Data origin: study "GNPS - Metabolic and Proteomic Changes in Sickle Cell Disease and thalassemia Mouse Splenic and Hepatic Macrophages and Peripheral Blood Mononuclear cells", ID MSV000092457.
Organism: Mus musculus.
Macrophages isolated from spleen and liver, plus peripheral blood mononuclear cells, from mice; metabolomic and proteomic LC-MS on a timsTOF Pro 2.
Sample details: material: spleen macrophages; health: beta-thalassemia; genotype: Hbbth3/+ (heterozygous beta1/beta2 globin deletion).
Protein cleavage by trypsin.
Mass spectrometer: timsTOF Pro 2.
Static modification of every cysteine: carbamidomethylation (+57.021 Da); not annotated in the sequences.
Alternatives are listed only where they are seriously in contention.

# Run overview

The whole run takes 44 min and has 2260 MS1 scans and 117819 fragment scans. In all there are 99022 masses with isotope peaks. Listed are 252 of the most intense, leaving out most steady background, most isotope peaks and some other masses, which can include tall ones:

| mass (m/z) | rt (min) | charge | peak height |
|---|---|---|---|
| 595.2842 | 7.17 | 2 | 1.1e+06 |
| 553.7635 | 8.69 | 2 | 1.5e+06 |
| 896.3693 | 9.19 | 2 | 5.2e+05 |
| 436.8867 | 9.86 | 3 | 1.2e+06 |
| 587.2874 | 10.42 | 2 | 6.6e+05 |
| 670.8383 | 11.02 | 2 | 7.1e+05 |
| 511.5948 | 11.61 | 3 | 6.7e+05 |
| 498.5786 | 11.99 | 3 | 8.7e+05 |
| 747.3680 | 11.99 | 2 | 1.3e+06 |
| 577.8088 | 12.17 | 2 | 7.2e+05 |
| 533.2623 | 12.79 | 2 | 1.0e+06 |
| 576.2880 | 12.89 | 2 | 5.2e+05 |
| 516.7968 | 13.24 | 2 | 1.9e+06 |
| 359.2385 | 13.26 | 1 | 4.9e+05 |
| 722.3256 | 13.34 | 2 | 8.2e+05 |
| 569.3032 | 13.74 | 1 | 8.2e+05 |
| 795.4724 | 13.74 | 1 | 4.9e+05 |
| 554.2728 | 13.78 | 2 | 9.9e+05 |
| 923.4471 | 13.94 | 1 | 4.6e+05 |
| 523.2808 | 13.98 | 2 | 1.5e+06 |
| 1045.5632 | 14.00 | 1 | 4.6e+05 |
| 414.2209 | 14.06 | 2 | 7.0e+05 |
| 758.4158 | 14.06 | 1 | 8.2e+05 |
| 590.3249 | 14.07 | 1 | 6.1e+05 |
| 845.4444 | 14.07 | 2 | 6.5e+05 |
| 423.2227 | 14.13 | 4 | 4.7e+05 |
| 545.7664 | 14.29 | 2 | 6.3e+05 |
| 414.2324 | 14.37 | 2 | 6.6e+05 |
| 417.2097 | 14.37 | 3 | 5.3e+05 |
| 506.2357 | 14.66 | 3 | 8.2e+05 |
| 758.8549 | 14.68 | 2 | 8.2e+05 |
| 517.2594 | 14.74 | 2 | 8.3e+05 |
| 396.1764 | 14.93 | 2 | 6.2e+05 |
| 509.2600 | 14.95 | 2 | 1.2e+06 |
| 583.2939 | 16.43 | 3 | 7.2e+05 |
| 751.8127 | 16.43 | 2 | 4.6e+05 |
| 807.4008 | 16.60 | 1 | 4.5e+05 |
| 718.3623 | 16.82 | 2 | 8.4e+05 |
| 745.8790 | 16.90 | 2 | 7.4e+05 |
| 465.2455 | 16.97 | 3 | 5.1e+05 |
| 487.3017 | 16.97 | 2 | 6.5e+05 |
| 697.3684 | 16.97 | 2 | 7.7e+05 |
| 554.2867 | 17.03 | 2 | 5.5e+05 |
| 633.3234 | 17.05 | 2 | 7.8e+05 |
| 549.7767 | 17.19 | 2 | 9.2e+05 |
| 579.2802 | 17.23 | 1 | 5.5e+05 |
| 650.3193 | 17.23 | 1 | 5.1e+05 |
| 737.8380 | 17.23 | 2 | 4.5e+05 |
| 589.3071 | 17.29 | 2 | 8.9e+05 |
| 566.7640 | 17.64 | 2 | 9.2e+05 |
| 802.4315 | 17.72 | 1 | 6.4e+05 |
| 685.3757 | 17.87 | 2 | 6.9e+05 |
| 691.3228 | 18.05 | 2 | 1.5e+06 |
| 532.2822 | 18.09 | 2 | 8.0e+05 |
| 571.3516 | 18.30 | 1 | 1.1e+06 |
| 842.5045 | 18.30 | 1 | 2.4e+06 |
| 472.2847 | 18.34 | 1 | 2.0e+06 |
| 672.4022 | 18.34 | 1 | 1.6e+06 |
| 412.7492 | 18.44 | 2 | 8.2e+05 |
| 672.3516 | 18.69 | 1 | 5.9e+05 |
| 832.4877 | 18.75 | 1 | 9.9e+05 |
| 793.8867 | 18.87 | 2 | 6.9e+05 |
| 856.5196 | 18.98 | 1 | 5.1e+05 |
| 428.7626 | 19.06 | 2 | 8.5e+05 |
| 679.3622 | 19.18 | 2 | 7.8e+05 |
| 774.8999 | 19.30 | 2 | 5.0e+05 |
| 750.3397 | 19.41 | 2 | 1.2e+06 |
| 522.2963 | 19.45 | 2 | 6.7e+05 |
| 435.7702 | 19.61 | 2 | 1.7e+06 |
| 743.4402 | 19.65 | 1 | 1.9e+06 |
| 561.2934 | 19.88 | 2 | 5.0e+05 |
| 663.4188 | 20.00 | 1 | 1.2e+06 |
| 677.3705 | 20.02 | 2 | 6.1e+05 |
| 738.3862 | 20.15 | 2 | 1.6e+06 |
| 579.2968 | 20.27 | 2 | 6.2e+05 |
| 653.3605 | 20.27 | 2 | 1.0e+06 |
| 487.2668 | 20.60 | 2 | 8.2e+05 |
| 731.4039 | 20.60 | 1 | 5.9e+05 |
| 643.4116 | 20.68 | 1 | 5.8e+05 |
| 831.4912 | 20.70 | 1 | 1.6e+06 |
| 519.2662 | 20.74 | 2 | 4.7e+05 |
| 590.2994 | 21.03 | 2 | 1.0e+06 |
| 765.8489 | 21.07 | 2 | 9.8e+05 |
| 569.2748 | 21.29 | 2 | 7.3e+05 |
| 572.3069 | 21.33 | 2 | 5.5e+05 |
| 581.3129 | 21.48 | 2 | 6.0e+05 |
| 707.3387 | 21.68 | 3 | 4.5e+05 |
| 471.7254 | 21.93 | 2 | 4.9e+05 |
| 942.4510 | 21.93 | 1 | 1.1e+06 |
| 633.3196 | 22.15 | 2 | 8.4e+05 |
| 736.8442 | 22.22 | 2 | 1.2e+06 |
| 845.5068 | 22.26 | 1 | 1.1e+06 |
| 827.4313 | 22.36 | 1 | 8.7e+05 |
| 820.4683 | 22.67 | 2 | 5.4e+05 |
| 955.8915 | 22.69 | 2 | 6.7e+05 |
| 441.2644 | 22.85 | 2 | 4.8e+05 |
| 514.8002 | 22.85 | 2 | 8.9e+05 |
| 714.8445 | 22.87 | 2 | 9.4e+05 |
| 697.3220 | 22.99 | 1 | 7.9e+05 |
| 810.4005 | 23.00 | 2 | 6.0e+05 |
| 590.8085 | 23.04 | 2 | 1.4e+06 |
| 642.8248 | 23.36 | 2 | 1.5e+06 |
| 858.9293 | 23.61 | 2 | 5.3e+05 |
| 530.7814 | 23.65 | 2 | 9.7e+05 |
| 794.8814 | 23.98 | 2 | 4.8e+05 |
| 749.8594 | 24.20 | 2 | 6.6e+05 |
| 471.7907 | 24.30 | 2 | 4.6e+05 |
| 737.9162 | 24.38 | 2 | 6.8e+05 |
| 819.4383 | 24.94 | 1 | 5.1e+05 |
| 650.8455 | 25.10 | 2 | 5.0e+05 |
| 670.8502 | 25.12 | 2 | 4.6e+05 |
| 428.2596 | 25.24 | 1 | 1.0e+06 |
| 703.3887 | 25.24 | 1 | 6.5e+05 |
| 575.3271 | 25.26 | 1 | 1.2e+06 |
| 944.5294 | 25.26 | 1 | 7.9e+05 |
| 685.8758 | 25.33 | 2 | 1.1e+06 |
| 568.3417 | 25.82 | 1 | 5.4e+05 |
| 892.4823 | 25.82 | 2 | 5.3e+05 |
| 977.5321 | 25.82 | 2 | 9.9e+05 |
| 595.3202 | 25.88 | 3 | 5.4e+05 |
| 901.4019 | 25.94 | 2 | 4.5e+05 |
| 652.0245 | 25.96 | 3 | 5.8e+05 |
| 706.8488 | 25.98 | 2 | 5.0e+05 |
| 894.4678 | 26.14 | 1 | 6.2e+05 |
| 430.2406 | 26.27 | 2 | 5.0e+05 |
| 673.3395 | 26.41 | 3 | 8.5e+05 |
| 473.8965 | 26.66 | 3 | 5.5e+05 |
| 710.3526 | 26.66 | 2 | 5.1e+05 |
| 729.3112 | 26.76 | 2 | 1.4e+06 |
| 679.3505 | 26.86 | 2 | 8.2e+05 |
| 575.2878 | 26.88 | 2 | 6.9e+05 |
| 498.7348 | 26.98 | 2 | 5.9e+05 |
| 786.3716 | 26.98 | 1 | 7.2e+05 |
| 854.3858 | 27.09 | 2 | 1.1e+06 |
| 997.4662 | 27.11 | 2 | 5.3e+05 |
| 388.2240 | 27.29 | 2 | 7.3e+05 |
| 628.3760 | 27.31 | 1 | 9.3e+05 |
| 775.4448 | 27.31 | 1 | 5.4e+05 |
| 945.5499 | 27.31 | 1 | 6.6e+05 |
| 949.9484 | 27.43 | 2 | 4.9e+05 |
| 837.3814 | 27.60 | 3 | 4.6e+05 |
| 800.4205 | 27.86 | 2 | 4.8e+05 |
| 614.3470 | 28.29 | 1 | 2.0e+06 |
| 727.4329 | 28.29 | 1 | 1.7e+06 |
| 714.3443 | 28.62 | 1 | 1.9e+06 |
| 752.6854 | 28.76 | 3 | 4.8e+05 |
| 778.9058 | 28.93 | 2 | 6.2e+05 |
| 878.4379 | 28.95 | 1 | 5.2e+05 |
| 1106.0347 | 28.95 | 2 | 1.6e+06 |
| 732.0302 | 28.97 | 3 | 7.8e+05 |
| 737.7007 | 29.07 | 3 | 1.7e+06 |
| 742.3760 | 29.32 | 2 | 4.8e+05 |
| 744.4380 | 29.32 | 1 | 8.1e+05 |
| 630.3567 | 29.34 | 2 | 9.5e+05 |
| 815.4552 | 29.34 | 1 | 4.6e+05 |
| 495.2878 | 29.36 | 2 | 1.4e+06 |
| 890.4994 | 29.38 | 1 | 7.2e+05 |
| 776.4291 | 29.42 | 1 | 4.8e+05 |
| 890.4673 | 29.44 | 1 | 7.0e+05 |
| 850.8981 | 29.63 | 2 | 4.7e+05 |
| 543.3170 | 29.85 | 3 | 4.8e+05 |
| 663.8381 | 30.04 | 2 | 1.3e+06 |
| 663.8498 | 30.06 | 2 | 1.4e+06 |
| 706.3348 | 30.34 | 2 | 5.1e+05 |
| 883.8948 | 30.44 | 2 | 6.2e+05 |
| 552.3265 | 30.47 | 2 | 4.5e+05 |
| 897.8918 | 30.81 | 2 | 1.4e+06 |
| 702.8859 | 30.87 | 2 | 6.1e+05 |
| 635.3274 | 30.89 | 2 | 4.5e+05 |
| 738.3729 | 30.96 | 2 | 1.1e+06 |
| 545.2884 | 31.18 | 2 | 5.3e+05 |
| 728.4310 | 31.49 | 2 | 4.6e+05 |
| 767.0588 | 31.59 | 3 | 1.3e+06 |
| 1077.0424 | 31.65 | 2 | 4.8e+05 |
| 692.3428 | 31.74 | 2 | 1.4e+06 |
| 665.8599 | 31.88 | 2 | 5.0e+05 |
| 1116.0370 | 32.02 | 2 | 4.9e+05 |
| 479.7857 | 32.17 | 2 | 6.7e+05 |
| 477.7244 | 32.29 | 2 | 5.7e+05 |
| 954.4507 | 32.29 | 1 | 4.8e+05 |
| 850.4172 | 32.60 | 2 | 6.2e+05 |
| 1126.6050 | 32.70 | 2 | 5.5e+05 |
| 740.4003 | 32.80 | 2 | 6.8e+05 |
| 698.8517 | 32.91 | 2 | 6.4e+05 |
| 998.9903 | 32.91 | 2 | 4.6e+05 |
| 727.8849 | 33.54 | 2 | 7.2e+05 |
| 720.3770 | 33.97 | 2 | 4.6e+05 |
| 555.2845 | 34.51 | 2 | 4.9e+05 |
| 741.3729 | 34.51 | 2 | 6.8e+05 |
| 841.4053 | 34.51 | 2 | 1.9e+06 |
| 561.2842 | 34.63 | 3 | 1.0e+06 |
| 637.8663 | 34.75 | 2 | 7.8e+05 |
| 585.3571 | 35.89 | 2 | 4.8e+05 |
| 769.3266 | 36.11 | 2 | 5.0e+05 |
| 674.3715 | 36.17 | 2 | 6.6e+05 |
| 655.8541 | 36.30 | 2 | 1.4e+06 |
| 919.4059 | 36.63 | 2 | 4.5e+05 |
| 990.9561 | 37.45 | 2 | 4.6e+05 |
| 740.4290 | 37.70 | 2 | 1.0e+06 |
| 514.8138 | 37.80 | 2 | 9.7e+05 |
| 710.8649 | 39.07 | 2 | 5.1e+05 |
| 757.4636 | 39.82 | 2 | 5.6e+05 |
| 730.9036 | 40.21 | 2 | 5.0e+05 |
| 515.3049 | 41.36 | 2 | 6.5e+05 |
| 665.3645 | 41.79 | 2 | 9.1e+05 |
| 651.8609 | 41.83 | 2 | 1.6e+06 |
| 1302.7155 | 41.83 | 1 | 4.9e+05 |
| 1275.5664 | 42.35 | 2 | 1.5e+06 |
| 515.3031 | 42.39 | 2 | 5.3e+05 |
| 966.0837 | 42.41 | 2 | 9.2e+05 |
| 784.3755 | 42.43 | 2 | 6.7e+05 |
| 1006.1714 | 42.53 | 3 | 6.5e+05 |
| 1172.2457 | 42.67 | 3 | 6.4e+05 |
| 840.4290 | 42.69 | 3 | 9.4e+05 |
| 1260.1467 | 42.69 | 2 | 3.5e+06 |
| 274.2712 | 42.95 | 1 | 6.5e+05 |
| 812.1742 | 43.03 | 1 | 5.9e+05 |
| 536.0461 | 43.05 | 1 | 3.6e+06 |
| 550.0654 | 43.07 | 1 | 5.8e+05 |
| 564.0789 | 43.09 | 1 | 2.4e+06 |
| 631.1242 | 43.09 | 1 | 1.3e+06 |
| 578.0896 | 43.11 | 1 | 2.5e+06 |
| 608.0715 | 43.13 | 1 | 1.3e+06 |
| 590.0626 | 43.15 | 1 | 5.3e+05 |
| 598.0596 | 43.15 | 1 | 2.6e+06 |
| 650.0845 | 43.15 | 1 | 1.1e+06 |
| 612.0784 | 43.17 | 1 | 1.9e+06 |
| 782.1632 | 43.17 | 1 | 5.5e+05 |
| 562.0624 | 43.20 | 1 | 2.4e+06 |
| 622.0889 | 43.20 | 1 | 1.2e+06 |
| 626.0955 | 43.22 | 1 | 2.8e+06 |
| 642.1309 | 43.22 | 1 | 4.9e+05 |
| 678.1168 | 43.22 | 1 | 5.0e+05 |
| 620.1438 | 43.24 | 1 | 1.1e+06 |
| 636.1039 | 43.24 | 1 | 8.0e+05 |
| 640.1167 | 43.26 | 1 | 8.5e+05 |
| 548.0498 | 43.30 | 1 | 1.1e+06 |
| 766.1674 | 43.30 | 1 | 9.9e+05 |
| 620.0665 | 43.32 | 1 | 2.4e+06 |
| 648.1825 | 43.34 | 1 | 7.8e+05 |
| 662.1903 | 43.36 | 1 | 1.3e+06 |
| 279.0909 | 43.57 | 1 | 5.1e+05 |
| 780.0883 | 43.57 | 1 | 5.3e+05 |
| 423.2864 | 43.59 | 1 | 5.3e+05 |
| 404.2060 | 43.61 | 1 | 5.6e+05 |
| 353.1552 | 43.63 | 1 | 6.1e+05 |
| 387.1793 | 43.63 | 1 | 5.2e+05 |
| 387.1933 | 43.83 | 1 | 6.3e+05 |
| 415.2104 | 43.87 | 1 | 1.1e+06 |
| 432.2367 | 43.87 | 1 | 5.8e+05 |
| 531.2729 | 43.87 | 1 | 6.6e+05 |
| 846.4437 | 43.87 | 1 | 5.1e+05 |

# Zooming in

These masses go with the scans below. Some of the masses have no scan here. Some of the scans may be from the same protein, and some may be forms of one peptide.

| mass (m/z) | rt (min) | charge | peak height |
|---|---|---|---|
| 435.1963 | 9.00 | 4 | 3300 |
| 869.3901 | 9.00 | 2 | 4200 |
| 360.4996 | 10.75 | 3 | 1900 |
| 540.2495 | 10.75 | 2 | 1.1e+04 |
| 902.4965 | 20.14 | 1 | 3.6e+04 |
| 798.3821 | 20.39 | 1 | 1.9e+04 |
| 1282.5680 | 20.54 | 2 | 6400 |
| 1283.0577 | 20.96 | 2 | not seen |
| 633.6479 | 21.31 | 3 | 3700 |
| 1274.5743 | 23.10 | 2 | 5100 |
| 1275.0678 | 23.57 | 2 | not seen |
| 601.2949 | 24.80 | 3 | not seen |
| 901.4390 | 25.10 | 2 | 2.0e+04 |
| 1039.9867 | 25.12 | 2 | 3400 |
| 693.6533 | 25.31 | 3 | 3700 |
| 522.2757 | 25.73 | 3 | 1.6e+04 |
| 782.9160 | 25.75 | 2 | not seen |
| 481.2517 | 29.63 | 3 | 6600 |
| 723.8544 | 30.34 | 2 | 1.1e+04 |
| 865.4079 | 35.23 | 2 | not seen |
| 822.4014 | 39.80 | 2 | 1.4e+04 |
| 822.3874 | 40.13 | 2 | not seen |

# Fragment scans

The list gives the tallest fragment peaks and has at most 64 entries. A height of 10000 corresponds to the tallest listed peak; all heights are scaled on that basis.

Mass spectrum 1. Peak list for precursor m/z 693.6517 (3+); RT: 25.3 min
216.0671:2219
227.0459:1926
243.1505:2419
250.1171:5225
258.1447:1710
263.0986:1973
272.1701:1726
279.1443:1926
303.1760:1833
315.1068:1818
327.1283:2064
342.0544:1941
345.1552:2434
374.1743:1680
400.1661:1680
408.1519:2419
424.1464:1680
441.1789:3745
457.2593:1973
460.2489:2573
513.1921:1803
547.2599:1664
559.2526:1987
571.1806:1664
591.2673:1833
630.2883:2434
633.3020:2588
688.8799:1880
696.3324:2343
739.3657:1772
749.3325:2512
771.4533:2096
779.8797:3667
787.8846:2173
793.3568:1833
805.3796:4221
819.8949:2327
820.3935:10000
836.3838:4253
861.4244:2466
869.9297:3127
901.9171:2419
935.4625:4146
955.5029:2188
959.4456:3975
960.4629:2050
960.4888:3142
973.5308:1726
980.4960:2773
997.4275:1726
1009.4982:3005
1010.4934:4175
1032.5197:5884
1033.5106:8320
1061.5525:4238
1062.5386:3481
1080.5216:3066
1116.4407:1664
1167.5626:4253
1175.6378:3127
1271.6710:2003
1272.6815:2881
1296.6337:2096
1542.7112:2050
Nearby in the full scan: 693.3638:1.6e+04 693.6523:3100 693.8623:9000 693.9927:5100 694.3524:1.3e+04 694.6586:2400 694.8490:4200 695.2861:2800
Peak annotations: 250.1171 (a2), 424.1464 (b3-NH3), 441.1789 (b3), 749.3325 (y6), 819.8949 (y14++), 1009.4982 (y8), 1062.5386 (y9-H2O), 1080.5216 (y9), 1167.5626 (y10)
Proposed peptide: NYYPM(ox)VQSAFIEDDKSR (prob. 90%)
From: Epididymis-specific alpha-mannosidase (Man2b2, O54782)

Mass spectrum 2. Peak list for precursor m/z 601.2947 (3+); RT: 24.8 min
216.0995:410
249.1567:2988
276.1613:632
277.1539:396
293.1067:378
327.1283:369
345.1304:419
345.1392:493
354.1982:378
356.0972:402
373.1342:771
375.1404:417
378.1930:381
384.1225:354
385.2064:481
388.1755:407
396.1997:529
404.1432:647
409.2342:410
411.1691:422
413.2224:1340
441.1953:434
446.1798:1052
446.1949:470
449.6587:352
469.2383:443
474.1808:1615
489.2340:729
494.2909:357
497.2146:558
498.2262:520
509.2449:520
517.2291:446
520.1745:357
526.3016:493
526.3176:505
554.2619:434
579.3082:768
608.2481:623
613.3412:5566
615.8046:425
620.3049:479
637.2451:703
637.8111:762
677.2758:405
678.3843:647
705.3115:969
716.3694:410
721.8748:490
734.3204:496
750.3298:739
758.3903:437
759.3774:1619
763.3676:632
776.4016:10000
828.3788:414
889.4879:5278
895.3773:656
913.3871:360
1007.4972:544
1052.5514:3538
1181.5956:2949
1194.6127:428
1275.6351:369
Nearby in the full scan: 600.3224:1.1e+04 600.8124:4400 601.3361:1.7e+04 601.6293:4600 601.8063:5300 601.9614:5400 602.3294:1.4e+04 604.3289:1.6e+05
Peak annotations: 249.1567 (a2), 277.1539 (b2), 327.1283 (internal TDQ-H2O), 345.1392 (internal TDQ), 373.1342 (internal DQE), 396.1997 (y3-NH3), 413.2224 (y3), 474.1808 (internal TDQE), 509.2449 (y12+++), 613.3412 (y5), 750.3298 (b6), 758.3903 (y6-H2O), 759.3774 (y6-NH3), 763.3676 (y12++), 776.4016 (y6), 889.4879 (y7), 895.3773 (b7-H2O), 913.3871 (b7), 1052.5514 (y8), 1181.5956 (y9)
Proposed peptide: YITDQEYIYSIHTR (prob. 99%)
From: Epididymis-specific alpha-mannosidase (Man2b2, O54782)

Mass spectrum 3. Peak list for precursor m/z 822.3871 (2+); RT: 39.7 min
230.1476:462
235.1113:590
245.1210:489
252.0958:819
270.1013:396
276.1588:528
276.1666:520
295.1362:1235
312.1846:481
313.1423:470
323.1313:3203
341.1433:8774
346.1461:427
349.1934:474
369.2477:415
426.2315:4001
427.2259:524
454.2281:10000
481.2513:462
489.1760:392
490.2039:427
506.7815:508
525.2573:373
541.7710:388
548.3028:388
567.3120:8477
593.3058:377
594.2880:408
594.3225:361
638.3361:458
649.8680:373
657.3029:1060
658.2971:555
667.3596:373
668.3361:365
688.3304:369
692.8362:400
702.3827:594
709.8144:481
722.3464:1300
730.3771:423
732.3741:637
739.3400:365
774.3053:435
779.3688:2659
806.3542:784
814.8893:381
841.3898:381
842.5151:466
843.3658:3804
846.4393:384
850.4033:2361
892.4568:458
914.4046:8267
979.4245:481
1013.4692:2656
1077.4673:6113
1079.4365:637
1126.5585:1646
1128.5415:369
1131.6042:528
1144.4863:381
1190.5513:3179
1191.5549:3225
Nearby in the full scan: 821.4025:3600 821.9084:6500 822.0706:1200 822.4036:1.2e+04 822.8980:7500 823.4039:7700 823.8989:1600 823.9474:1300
Peak annotations: 252.0958 (b3-H2O), 276.1666 (y2), 323.1313 (b4-H2O), 341.1433 (b4), 426.2315 (a5), 454.2281 (b5), 567.3120 (b6), 593.3058 (y5-CH4SO), 657.3029 (y5), 702.3827 (a7), 722.3464 (y13-H2O++), 730.3771 (b7), 779.3688 (y7-CH4SO), 843.3658 (y7), 850.4033 (y8-CH4SO), 914.4046 (y8), 1013.4692 (y9-CH4SO), 1077.4673 (y9), 1126.5585 (y10-CH4SO), 1190.5513 (y10), 1191.5549 (y10 iso1)
Proposed peptide: (pyro)-QASALLYAGESM(ox)FTR (prob. 99%)
From: Epididymis-specific alpha-mannosidase (Man2b2, O54782)

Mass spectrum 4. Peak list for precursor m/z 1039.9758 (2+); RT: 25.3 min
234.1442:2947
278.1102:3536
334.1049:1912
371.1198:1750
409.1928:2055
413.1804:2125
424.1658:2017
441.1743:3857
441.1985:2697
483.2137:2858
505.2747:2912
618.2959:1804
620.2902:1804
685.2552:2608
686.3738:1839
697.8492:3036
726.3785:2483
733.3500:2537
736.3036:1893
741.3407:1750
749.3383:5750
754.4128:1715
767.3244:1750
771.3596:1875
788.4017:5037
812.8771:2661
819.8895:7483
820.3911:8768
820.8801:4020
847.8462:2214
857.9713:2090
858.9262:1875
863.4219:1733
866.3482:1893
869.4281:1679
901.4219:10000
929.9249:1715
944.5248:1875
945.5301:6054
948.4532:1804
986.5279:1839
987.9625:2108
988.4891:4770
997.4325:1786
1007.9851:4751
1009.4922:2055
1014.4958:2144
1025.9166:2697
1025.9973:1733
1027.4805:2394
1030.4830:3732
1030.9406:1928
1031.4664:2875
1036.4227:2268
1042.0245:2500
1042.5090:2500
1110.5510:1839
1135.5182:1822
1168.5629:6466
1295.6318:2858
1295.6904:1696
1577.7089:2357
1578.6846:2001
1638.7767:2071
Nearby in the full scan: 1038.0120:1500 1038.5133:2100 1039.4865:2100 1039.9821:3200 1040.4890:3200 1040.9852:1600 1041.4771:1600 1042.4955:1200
Same neutral mass as scan 1, at another charge and at about the same time. Recurring here: scan 1's b3, y6, y8 and y14++.
Peak annotations: 278.1102 (b2), 413.1804 (a3), 441.1743 (b3), 505.2747 (y4), 620.2902 (y5), 685.2552 (b5), 697.8492 (y12++), 749.3383 (y6), 771.3596 (y13++), 819.8895 (y14++), 820.3911 (y14++ iso1), 901.4219 (y15++), 1009.4922 (y8), 1031.4664 (parent-NH3++), 1295.6318 (y11), 1638.7767 (y14)
Proposed peptide: NYYPM(ox)VQSAFIEDDKSR (prob. 99%)
From: Epididymis-specific alpha-mannosidase (Man2b2, O54782)

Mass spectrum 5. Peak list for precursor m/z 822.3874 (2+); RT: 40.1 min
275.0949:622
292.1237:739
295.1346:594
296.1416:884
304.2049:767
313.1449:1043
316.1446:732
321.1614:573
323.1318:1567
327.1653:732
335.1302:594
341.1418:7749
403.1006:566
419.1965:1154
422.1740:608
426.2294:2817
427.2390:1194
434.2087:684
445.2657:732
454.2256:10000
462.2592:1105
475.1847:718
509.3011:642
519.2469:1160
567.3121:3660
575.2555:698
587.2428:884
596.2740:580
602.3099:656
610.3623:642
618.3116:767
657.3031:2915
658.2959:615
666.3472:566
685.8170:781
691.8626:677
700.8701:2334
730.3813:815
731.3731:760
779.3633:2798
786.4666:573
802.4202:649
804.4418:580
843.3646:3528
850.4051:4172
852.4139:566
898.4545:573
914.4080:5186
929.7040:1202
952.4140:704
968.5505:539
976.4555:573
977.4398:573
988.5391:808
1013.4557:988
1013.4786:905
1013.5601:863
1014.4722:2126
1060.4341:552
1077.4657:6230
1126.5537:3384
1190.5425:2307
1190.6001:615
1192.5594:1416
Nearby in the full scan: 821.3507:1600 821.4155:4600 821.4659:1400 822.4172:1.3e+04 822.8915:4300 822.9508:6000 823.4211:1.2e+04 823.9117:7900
Same precursor as scan 3 and at about the same time. Recurring here: that scan's b5, b6, b7, y5, y7, y8, y9 and y10.
Peak annotations: 323.1318 (b4-H2O), 341.1418 (b4), 454.2256 (b5), 567.3121 (b6), 657.3031 (y5), 730.3813 (b7), 779.3633 (y7-CH4SO), 843.3646 (y7), 850.4051 (y8-CH4SO), 914.4080 (y8), 1060.4341 (y9-NH3), 1077.4657 (y9), 1126.5537 (y10-CH4SO), 1190.5425 (y10)
Proposed peptide: (pyro)-QASALLYAGESM(ox)FTR (prob. 90%)
From: Epididymis-specific alpha-mannosidase (Man2b2, O54782)

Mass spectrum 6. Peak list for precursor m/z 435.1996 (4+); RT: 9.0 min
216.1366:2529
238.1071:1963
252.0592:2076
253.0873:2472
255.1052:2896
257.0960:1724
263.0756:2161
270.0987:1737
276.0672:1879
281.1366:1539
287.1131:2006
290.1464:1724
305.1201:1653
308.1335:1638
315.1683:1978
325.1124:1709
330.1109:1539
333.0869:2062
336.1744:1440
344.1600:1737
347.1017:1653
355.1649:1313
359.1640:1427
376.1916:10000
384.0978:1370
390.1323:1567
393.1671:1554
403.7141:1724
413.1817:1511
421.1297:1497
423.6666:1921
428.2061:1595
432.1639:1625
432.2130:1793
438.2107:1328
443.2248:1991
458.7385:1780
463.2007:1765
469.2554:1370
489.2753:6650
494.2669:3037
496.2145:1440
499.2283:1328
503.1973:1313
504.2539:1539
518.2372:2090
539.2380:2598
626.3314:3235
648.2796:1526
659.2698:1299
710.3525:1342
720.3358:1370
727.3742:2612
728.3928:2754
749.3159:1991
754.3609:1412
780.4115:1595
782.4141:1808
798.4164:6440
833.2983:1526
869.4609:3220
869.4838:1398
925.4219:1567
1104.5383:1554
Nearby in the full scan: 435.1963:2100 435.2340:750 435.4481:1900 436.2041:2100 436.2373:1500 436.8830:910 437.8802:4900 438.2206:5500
Peak annotations: 333.0869 (internal CDG), 336.1744 (y9+++), 347.1017 (b3), 359.1640 (y3-NH3), 376.1916 (y3), 489.2753 (y4), 626.3314 (y5), 710.3525 (y6-NH3), 727.3742 (y6), 780.4115 (y7-H2O), 798.4164 (y7), 869.4609 (y8)
Proposed peptide: ACDGNVDHAATHISNR (prob. 99%)
From: NEDD8 ultimate buster 1 (Nub1, P54729)

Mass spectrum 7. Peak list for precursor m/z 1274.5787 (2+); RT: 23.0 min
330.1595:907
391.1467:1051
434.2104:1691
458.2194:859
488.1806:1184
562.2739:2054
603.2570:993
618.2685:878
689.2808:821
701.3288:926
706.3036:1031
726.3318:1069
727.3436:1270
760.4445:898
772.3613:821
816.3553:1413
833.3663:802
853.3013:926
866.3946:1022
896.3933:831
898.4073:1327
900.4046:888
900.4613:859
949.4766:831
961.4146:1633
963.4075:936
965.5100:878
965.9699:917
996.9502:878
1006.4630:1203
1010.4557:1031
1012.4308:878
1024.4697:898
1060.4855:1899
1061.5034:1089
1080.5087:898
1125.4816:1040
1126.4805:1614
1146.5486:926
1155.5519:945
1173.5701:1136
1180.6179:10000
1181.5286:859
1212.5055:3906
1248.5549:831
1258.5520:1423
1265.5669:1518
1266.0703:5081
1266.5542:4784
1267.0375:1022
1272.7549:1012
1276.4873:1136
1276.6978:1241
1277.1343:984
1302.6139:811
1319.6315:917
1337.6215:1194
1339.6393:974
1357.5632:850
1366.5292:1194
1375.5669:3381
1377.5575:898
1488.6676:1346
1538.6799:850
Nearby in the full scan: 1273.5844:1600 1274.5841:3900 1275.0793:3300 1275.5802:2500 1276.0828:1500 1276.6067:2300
Peak annotations: 391.1467 (b4), 434.2104 (y3), 562.2739 (y4), 618.2685 (b6), 833.3663 (b8), 896.3933 (y7), 961.4146 (b9), 1010.4557 (y8), 1060.4855 (b10), 1125.4816 (y9), 1155.5519 (b11-H2O), 1173.5701 (b11), 1212.5055 (y10), 1265.5669 (parent-H2O++), 1266.0703 (parent-NH3++), 1319.6315 (b12-NH3), 1357.5632 (y11-H2O), 1375.5669 (y11), 1488.6676 (y12), 1538.6799 (b14)
Proposed peptide: TSSDLNSQQVLYSDNNGYQMQR (prob. 99%)
From: Epididymis-specific alpha-mannosidase (Man2b2, O54782)

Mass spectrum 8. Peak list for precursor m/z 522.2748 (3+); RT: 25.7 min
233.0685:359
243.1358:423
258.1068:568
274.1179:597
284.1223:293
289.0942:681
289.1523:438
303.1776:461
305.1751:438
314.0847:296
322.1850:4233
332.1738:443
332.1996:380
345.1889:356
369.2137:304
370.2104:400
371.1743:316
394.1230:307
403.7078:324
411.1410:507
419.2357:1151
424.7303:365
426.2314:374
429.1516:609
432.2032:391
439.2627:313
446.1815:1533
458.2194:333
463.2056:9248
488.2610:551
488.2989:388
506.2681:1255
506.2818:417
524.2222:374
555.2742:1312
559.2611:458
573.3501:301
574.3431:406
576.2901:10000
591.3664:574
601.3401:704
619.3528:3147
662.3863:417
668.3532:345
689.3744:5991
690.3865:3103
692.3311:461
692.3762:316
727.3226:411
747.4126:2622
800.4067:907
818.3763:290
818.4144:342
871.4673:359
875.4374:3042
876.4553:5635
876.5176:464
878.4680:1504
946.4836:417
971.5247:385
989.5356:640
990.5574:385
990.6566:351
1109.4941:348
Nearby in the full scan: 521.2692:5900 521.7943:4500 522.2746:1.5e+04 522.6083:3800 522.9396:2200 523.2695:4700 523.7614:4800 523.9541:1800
Peak annotations: 258.1068 (internal AGE), 274.1179 (internal LC), 289.0942 (internal CQ), 303.1776 (y2), 322.1850 (b3), 345.1889 (y5++), 369.2137 (internal PSLA), 419.2357 (b4), 426.2314 (internal PSLAG), 446.1815 (y3-NH3), 463.2056 (y3), 488.2610 (b5-H2O), 506.2681 (b5), 555.2742 (internal PSLAGE), 559.2611 (y4-NH3), 576.2901 (y4), 601.3401 (b6-H2O), 619.3528 (b6), 689.3744 (y5), 690.3865 (b7), 747.4126 (b8), 800.4067 (y6-H2O), 818.4144 (y6), 875.4374 (y7), 876.4553 (b9), 946.4836 (y8), 971.5247 (b10-H2O), 989.5356 (b10)
Proposed peptide: LAHPSLAGELLCQR (prob. 99%)
From: Epididymis-specific alpha-mannosidase (Man2b2, O54782)

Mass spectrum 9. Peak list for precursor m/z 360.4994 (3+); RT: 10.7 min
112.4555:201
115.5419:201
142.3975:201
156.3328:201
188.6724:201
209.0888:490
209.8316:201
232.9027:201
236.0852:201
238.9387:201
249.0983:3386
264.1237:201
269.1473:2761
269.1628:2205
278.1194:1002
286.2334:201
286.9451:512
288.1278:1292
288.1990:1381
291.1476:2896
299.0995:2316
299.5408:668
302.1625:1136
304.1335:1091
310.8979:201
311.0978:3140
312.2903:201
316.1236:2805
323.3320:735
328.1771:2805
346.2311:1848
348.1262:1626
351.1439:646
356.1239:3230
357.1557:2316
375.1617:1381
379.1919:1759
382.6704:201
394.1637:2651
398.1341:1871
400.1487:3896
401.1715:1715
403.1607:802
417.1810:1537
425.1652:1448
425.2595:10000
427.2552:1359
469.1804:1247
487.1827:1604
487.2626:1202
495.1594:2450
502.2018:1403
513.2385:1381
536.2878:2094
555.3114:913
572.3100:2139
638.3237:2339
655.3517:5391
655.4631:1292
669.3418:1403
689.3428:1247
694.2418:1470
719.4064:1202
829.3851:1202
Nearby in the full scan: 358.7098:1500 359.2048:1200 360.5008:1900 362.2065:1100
Peak annotations: 269.1473 (y4-NH3++), 288.1990 (y2), 328.1771 (y5++), 394.1637 (internal YTE), 425.2595 (y3), 536.2878 (y4-H2O), 638.3237 (y5-NH3), 655.3517 (y5)
Proposed peptide: NM(ox)YTEHLR (prob. 60%)
From: Epididymis-specific alpha-mannosidase (Man2b2, O54782), if the peptide is right

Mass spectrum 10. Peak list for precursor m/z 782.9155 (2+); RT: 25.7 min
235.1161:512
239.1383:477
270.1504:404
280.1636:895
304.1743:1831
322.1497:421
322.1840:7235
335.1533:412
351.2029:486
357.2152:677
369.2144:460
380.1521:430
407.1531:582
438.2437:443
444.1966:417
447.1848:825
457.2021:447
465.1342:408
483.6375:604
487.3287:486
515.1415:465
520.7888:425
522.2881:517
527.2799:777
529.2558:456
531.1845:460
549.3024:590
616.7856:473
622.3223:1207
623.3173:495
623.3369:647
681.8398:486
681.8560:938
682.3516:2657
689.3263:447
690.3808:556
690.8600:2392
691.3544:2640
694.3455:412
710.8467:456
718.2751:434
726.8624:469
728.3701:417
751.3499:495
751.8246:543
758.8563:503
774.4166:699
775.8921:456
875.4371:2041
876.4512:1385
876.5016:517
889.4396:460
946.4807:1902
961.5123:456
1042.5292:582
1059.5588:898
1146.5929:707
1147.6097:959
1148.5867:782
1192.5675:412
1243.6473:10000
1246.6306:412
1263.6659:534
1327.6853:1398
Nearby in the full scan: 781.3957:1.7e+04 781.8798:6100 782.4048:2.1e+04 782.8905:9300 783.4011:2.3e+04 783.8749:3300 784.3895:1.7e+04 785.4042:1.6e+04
Same neutral mass as scan 8, at another charge and at about the same time. Recurring here: that scan's b3, b7, b9, y7 and y8.
Peak annotations: 235.1161 (internal HP), 304.1743 (b3-H2O), 322.1497 (internal HPS), 322.1840 (b3), 369.2144 (internal PSLA), 622.3223 (y11++), 681.8560 (y12-H2O++), 682.3516 (y12-NH3++), 690.3808 (b7), 690.8600 (y12++), 774.4166 (parent-NH3++), 875.4371 (y7), 876.4512 (b9), 946.4807 (y8), 1042.5292 (y9-NH3), 1059.5588 (y9), 1146.5929 (y10), 1243.6473 (y11)
Proposed peptide: LAHPSLAGELLCQR (prob. 99%)
From: Epididymis-specific alpha-mannosidase (Man2b2, O54782)

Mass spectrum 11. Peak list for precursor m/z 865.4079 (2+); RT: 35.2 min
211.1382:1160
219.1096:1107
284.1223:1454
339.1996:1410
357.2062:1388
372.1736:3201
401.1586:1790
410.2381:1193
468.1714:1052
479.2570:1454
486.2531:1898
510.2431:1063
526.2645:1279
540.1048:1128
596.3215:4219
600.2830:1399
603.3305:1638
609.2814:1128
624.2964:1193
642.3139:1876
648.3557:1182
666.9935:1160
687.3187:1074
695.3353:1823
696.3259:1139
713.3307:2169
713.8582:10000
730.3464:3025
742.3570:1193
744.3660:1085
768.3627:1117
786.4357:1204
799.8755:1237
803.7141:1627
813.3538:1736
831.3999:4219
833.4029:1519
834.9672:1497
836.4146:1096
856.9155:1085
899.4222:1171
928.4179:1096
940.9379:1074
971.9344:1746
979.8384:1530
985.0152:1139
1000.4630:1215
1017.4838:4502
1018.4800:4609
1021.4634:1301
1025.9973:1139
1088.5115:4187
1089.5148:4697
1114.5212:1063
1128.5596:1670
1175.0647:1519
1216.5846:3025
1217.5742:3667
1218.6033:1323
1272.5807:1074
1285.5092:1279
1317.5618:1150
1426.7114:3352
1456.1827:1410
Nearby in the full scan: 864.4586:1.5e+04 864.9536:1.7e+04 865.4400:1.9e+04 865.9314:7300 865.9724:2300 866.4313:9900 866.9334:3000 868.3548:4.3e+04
Peak annotations: 410.2381 (internal PLQA), 526.2645 (y4), 596.3215 (internal PLQAW), 600.2830 (y10-NH3++), 624.2964 (b6-H2O), 642.3139 (b6), 695.3353 (b7-H2O), 696.3259 (b7-NH3), 713.3307 (y6-NH3), 713.8582 (y12++), 730.3464 (y6), 831.3999 (y7), 856.9155 (parent-NH3++), 899.4222 (b8), 1000.4630 (b9), 1017.4838 (y8), 1018.4800 (y8 iso1), 1088.5115 (y9), 1089.5148 (y9 iso1), 1216.5846 (y10), 1426.7114 (y12)
Proposed peptide: SSEPLQAWTGFYTSR (prob. 99%)
From: Epididymis-specific alpha-mannosidase (Man2b2, O54782)

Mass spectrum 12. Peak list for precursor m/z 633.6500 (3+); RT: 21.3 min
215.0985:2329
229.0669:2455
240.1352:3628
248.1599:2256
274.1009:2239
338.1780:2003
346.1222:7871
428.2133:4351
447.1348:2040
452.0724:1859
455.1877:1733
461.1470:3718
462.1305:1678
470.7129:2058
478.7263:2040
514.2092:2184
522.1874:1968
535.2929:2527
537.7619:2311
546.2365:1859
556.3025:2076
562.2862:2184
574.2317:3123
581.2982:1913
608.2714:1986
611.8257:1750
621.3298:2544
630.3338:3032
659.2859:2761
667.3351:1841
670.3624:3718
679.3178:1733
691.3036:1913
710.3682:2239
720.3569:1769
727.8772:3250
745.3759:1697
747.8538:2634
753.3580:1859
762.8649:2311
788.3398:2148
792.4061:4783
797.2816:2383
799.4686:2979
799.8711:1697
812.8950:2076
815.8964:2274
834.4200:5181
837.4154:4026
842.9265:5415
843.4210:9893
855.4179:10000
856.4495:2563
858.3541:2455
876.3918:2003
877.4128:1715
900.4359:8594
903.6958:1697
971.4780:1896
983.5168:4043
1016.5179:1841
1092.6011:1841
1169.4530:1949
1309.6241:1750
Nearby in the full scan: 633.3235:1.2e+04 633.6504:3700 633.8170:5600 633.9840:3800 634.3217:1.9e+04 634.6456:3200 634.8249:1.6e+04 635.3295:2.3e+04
Peak annotations: 215.0985 (b2), 248.1599 (y2), 346.1222 (internal DTE), 428.2133 (y7++), 461.1470 (internal DTED), 556.3025 (y9++), 562.2862 (b10-H2O++), 608.2714 (internal PESFF), 611.8257 (y10-H2O++), 659.2859 (b6), 670.3624 (y11++), 679.3178 (b12++), 727.8772 (y12++), 788.3398 (b7), 792.4061 (y13++), 834.4200 (y14-NH3++), 837.4154 (y7-H2O), 842.9265 (y14++), 843.4210 (y14++ iso1), 855.4179 (y7), 900.4359 (y15++), 983.5168 (y8)
Proposed peptide: VDTEDVEKKPESFFTK (prob. 99%)
From: SUMO-activating enzyme subunit 1 (Sae1, Q9R1T2)

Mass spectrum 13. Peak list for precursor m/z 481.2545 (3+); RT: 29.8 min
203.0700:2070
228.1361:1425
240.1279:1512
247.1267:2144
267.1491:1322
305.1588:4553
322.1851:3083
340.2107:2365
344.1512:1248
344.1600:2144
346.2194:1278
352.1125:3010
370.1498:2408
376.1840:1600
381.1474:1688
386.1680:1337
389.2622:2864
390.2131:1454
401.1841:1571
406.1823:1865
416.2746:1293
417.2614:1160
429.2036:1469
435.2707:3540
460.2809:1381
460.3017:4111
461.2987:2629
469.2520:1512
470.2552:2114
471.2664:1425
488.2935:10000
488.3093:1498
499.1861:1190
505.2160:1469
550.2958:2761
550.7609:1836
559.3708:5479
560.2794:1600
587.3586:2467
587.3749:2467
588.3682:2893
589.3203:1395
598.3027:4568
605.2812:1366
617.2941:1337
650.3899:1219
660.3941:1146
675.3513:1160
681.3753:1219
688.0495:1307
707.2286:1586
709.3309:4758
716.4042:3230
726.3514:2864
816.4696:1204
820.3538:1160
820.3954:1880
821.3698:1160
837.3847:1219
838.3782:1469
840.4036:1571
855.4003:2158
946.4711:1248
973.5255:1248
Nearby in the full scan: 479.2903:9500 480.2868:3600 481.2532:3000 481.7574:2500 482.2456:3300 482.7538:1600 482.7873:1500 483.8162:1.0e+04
Peak annotations: 305.1588 (y2-NH3), 322.1851 (y2), 389.2622 (a3), 417.2614 (b3), 460.3017 (a4), 469.2520 (y3), 471.2664 (b4-NH3), 488.2935 (b4), 559.3708 (a5), 587.3586 (b5), 598.3027 (y4), 709.3309 (y5-NH3), 716.4042 (b6), 726.3514 (y5), 837.3847 (y6-H2O), 838.3782 (y6-NH3), 855.4003 (y6), 973.5255 (b8)
Proposed peptide: RFIAVEQEFFR (prob. 99%)
From: Epididymis-specific alpha-mannosidase (Man2b2, O54782)

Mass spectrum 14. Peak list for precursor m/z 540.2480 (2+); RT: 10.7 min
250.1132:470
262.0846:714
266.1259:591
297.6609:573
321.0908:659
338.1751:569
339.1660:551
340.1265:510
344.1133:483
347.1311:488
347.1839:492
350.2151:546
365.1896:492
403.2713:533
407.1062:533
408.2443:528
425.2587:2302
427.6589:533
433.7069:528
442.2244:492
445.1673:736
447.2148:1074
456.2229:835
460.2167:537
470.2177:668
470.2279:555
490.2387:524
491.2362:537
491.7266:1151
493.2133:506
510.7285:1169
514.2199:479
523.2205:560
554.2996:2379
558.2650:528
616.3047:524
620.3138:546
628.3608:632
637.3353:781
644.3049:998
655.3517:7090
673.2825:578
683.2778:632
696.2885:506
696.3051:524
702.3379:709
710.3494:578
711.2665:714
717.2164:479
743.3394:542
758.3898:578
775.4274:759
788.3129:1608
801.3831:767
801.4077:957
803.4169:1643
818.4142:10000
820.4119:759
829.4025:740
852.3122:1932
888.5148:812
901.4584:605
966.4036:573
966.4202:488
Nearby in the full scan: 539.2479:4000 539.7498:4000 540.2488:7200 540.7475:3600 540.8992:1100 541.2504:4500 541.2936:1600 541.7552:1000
Peak annotations: 262.0846 (b2), 425.2587 (y3), 554.2996 (y4), 637.3353 (y5-H2O), 655.3517 (y5), 801.3831 (y6-NH3), 818.4142 (y6)
Proposed peptide: NM(ox)YTEHLR (prob. 99%)
From: Epididymis-specific alpha-mannosidase (Man2b2, O54782)

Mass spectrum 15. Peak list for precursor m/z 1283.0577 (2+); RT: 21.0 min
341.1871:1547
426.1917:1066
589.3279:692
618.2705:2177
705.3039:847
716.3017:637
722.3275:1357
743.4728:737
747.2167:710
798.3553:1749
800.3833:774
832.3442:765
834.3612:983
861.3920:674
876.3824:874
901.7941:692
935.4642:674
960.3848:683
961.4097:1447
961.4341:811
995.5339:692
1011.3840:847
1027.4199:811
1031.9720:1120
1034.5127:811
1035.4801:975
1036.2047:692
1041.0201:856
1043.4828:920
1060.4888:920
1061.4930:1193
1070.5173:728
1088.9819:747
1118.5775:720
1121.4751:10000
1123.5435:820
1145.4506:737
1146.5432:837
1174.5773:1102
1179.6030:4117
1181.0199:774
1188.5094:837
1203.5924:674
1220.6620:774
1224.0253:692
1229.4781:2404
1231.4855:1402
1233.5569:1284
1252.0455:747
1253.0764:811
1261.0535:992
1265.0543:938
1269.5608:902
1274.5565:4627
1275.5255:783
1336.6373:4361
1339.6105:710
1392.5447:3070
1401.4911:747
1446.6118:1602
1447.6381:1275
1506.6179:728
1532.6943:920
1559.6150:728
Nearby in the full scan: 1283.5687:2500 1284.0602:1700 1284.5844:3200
Against scan 7, the neutral mass is about 16.96 Da heavier. Recurring here: scan 7's b6 and b10. Shifted by that mass: scan 7's y8 to 1027.4199, y10 to 1229.4781, y11 to 1392.5447.
Peak annotations: 618.2705 (b6), 705.3039 (b7), 798.3553 (y6), 1027.4199 (y8), 1060.4888 (b10), 1061.4930 (b10 iso1), 1224.0253 (y21-NH3++), 1229.4781 (y10), 1274.5565 (parent-NH3++), 1336.6373 (b12), 1392.5447 (y11)
Proposed peptide: TSSDLNSQQVLYSDNN(deam)GYQM(ox)QR (prob. 85%); else TSSDLNSQQVLYSDN(deam)NGYQM(ox)QR (prob. 5%)
From: Epididymis-specific alpha-mannosidase (Man2b2, O54782)

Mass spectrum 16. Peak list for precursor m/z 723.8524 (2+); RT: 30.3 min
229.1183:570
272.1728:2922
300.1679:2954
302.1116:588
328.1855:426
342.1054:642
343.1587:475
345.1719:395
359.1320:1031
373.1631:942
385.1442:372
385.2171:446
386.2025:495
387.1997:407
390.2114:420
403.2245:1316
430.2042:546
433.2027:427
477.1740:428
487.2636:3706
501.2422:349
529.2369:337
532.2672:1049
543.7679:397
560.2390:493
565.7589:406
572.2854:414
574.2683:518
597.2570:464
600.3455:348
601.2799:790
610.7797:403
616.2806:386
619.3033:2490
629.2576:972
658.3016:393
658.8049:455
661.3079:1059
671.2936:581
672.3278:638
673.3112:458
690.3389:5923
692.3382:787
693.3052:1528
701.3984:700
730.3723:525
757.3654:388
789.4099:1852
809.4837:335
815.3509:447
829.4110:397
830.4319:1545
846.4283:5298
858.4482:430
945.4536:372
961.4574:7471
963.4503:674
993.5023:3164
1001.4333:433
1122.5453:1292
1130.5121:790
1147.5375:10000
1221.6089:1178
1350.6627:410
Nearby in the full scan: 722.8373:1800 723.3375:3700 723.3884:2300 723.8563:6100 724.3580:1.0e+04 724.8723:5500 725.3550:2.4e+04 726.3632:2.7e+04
Peak annotations: 272.1728 (a2), 300.1679 (b2), 302.1116 (internal WD), 343.1587 (internal DGVA), 345.1719 (internal WW-CO), 359.1320 (internal WDG), 373.1631 (internal WW), 385.2171 (y3-H2O), 386.2025 (y3-NH3), 403.2245 (y3), 532.2672 (y4), 565.7589 (y10-NH3++), 574.2683 (y10++), 601.2799 (b4), 619.3033 (y5), 658.3016 (b5), 658.8049 (y11-NH3++), 672.3278 (y6-H2O), 673.3112 (y6-NH3), 690.3389 (y6), 757.3654 (b6), 789.4099 (y7), 829.4110 (y8-NH3), 846.4283 (y8), 961.4574 (y9), 1130.5121 (y10-NH3), 1147.5375 (y10)
Proposed peptide: LWWDGVASEQQK (prob. 99%)
From: Epididymis-specific alpha-mannosidase (Man2b2, O54782)

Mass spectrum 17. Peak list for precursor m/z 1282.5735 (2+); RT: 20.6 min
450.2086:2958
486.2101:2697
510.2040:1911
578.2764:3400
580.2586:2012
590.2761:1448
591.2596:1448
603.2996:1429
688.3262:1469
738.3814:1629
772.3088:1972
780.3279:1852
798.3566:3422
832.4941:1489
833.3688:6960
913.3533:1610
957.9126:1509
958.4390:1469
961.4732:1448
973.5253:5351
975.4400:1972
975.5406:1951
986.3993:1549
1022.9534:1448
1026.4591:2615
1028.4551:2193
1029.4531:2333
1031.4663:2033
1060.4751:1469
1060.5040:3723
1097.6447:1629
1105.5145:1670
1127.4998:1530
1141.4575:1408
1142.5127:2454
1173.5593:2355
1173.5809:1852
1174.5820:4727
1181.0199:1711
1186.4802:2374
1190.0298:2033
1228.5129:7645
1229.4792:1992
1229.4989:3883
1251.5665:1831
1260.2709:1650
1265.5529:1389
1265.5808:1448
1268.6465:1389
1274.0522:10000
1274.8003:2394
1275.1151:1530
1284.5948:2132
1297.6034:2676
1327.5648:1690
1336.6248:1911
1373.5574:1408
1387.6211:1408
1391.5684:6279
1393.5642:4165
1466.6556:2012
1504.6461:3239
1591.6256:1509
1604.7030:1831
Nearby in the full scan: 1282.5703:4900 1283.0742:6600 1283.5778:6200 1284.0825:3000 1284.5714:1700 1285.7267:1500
Against scan 15, the neutral mass is about 0.97 Da lighter. The peaks in common include that scan's b10, b12 and y6. Moved by the same mass: that scan's y8 to 1026.4591, y10 to 1228.5129, y11 to 1391.5684.
Peak annotations: 450.2086 (y3), 486.2101 (b5-H2O), 578.2764 (y4), 798.3566 (y6), 833.3688 (b8), 1026.4591 (y8), 1060.5040 (b10), 1141.4575 (y9), 1173.5809 (b11), 1228.5129 (y10), 1274.0522 (parent-NH3++), 1327.5648 (y11-CH4SO), 1336.6248 (b12), 1373.5574 (y11-H2O), 1391.5684 (y11), 1504.6461 (y12)
Proposed peptide: TSSDLNSQQVLYSDNNGYQM(ox)QR (prob. 90%)
From: Epididymis-specific alpha-mannosidase (Man2b2, O54782)

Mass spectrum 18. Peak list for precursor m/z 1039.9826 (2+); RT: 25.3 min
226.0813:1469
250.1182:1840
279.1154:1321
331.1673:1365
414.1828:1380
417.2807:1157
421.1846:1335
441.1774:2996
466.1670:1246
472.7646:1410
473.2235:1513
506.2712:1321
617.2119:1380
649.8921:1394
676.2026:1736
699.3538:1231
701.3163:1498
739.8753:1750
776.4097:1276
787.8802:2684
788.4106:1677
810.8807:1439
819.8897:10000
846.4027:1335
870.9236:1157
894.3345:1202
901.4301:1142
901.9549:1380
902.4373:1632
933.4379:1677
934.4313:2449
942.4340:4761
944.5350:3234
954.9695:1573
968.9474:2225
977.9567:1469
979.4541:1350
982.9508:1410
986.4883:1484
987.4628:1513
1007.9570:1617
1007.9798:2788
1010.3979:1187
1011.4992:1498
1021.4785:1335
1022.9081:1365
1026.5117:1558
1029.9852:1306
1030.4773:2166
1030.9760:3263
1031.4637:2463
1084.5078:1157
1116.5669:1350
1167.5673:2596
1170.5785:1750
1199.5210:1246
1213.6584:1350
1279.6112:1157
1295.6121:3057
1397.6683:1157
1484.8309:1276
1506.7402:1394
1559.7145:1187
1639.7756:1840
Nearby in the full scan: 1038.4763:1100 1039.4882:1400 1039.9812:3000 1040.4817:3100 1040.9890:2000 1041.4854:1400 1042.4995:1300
The same precursor as scan 4 and at about the same time. Recurring here: that scan's b3, y11, y14++ and y15++.
Peak annotations: 250.1182 (a2), 441.1774 (b3), 810.8807 (y14-H2O++), 819.8897 (y14++), 901.4301 (y15++), 982.9508 (y16++), 1007.9798 (parent-CH4SO++), 1030.9760 (parent-H2O++), 1031.4637 (parent-NH3++), 1167.5673 (y10), 1199.5210 (b10-H2O), 1295.6121 (y11)
Proposed peptide: NYYPM(ox)VQSAFIEDDKSR (prob. 90%)
From: Epididymis-specific alpha-mannosidase (Man2b2, O54782)

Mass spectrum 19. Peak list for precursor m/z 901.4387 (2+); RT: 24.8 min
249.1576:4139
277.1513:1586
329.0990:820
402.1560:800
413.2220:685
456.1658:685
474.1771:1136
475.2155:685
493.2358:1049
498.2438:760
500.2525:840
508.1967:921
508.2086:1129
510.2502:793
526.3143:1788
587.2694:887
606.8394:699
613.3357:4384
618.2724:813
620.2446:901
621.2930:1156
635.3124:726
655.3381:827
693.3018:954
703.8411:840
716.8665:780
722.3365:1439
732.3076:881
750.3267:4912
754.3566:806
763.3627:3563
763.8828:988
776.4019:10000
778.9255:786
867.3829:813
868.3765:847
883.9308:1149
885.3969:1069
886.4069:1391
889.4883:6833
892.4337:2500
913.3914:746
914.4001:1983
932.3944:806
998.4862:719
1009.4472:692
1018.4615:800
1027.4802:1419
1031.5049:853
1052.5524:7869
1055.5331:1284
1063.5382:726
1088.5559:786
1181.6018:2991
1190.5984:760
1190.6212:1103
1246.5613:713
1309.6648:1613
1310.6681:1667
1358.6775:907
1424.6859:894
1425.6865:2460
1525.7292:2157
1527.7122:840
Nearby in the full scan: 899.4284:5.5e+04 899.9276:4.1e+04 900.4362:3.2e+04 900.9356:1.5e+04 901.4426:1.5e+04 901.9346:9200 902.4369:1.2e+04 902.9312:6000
Same neutral mass as scan 2, in a different charge state and at about the same time. Recurring here: that scan's b7, y3, y5, y6, y7, y8, y9 and y12++.
Peak annotations: 249.1576 (a2), 277.1513 (b2), 413.2220 (y3), 475.2155 (b4-H2O), 493.2358 (b4), 526.3143 (y4), 613.3357 (y5), 621.2930 (b5), 655.3381 (y10++), 703.8411 (y11-H2O++), 722.3365 (a6), 732.3076 (b6-H2O), 750.3267 (b6), 754.3566 (y12-H2O++), 763.3627 (y12++), 776.4019 (y6), 885.3969 (a7), 889.4883 (y7), 892.4337 (parent-H2O++), 913.3914 (b7), 1009.4472 (b8-NH3), 1052.5524 (y8), 1181.6018 (y9), 1309.6648 (y10), 1310.6681 (y10 iso1), 1424.6859 (y11), 1525.7292 (y12)
Proposed peptide: YITDQEYIYSIHTR (prob. 99%)
From: Epididymis-specific alpha-mannosidase (Man2b2, O54782)

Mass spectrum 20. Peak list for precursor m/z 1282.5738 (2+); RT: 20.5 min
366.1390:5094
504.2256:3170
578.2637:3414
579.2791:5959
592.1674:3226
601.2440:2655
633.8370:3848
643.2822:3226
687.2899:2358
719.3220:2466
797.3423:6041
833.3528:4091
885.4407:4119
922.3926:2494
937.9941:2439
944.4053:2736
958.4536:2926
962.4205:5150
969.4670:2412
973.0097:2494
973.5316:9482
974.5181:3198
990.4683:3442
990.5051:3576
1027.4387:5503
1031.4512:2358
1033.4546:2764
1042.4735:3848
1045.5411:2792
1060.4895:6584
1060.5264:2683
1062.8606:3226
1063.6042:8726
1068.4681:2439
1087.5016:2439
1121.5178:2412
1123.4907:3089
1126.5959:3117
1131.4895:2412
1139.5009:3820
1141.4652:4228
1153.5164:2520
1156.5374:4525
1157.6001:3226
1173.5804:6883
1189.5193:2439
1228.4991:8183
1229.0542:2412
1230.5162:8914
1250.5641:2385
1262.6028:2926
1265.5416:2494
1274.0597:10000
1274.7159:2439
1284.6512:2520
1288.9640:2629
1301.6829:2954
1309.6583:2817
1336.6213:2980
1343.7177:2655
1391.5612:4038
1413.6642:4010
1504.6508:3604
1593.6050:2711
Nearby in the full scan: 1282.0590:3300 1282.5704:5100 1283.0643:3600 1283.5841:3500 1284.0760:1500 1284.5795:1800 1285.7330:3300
The same precursor as scan 17 and at about the same time. The peaks in common include that scan's b10, b11, b12, y4, y9, y10, y11 and y12.
Peak annotations: 504.2256 (b5), 578.2637 (y4), 601.2440 (b6-NH3), 687.2899 (b7-H2O), 833.3528 (b8), 944.4053 (b9-NH3), 1042.4735 (b10-H2O), 1060.4895 (b10), 1087.5016 (y18++), 1141.4652 (y9), 1156.5374 (b11-NH3), 1173.5804 (b11), 1228.4991 (y10), 1250.5641 (parent-CH4SO++), 1274.0597 (parent-NH3++), 1336.6213 (b12), 1391.5612 (y11), 1504.6508 (y12)
Proposed peptide: TSSDLNSQQVLYSDNNGYQM(ox)QR (prob. 90%)
From: Epididymis-specific alpha-mannosidase (Man2b2, O54782)

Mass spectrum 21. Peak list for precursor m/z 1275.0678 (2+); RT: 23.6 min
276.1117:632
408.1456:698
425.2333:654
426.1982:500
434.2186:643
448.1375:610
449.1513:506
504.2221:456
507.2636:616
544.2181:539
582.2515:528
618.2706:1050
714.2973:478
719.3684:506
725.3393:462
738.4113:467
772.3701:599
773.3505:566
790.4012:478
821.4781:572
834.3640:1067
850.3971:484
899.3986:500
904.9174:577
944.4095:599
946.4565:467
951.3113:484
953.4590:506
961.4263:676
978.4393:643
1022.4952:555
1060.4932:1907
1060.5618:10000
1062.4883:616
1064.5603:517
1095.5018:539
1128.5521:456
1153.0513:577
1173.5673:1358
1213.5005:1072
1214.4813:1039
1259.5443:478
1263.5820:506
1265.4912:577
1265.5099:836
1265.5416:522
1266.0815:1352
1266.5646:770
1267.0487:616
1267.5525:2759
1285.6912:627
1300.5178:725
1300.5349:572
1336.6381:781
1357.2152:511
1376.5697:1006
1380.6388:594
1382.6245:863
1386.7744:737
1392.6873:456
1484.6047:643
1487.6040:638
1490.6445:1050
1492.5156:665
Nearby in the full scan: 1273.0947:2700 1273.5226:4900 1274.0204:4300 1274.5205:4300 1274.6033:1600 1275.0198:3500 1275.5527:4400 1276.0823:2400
Against scan 7, this peptide measures about 0.98 Da heavier. The peaks in common include that scan's b6, b9, b10, b11 and y3. Shifted by that mass: that scan's y10 to 1213.5005, y11 to 1376.5697.
Peak annotations: 434.2186 (y3), 504.2221 (b5), 618.2706 (b6), 725.3393 (y5), 944.4095 (b9-NH3), 961.4263 (b9), 1060.4932 (b10), 1173.5673 (b11), 1213.5005 (y10), 1266.0815 (parent-H2O++), 1266.5646 (parent-NH3++), 1336.6381 (b12), 1376.5697 (y11)
Proposed peptide: TSSDLNSQQVLYSDNN(deam)GYQMQR (prob. 55%); else TSSDLNSQQVLYSDN(deam)NGYQMQR (prob. 15%)
From: Epididymis-specific alpha-mannosidase (Man2b2, O54782), if the peptide is right

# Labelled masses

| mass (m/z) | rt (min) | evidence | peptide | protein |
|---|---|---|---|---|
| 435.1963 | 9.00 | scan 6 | ACDGNVDHAATHISNR | Nub1 |
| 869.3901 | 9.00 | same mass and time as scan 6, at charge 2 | ACDGNVDHAATHISNR | Nub1 |
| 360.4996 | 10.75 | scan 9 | NM(ox)YTEHLR (uncertain) | Man2b2, if the peptide is right |
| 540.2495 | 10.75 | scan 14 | NM(ox)YTEHLR | Man2b2 |
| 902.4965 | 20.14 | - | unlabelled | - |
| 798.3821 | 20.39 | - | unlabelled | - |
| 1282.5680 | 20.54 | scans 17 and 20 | TSSDLNSQQVLYSDNNGYQM(ox)QR | Man2b2 |
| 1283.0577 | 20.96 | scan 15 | TSSDLNSQQVLYSDNN(deam)GYQM(ox)QR (site uncertain) | Man2b2 |
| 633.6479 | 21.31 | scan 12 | VDTEDVEKKPESFFTK | Sae1 |
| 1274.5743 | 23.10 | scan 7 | TSSDLNSQQVLYSDNNGYQMQR | Man2b2 |
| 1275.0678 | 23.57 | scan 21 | TSSDLNSQQVLYSDNN(deam)GYQMQR (uncertain) | Man2b2, if the peptide is right |
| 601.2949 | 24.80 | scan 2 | YITDQEYIYSIHTR | Man2b2 |
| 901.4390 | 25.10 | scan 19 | YITDQEYIYSIHTR | Man2b2 |
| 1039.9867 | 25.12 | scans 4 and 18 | NYYPM(ox)VQSAFIEDDKSR | Man2b2 |
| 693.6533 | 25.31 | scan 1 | NYYPM(ox)VQSAFIEDDKSR | Man2b2 |
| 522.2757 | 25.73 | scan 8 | LAHPSLAGELLCQR | Man2b2 |
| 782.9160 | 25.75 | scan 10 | LAHPSLAGELLCQR | Man2b2 |
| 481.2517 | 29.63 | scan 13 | RFIAVEQEFFR | Man2b2 |
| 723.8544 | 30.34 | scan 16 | LWWDGVASEQQK | Man2b2 |
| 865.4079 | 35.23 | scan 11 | SSEPLQAWTGFYTSR | Man2b2 |
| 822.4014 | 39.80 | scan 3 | (pyro)-QASALLYAGESM(ox)FTR | Man2b2 |
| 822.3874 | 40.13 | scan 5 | (pyro)-QASALLYAGESM(ox)FTR | Man2b2 |

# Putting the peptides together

- Scans 1, 2, 3, 4, 5, 7, 8, 10, 11, 13, 14, 15, 16, 17, 18, 19 and 20: 9 peptides of Epididymis-specific alpha-mannosidase (Man2b2, O54782). These scans cover residues 71-93, 351-365, 374-388, 433-440, 682-709, 729-750 and 764-780 of its 1018 residues. Scans 9 and 21 may belong here too.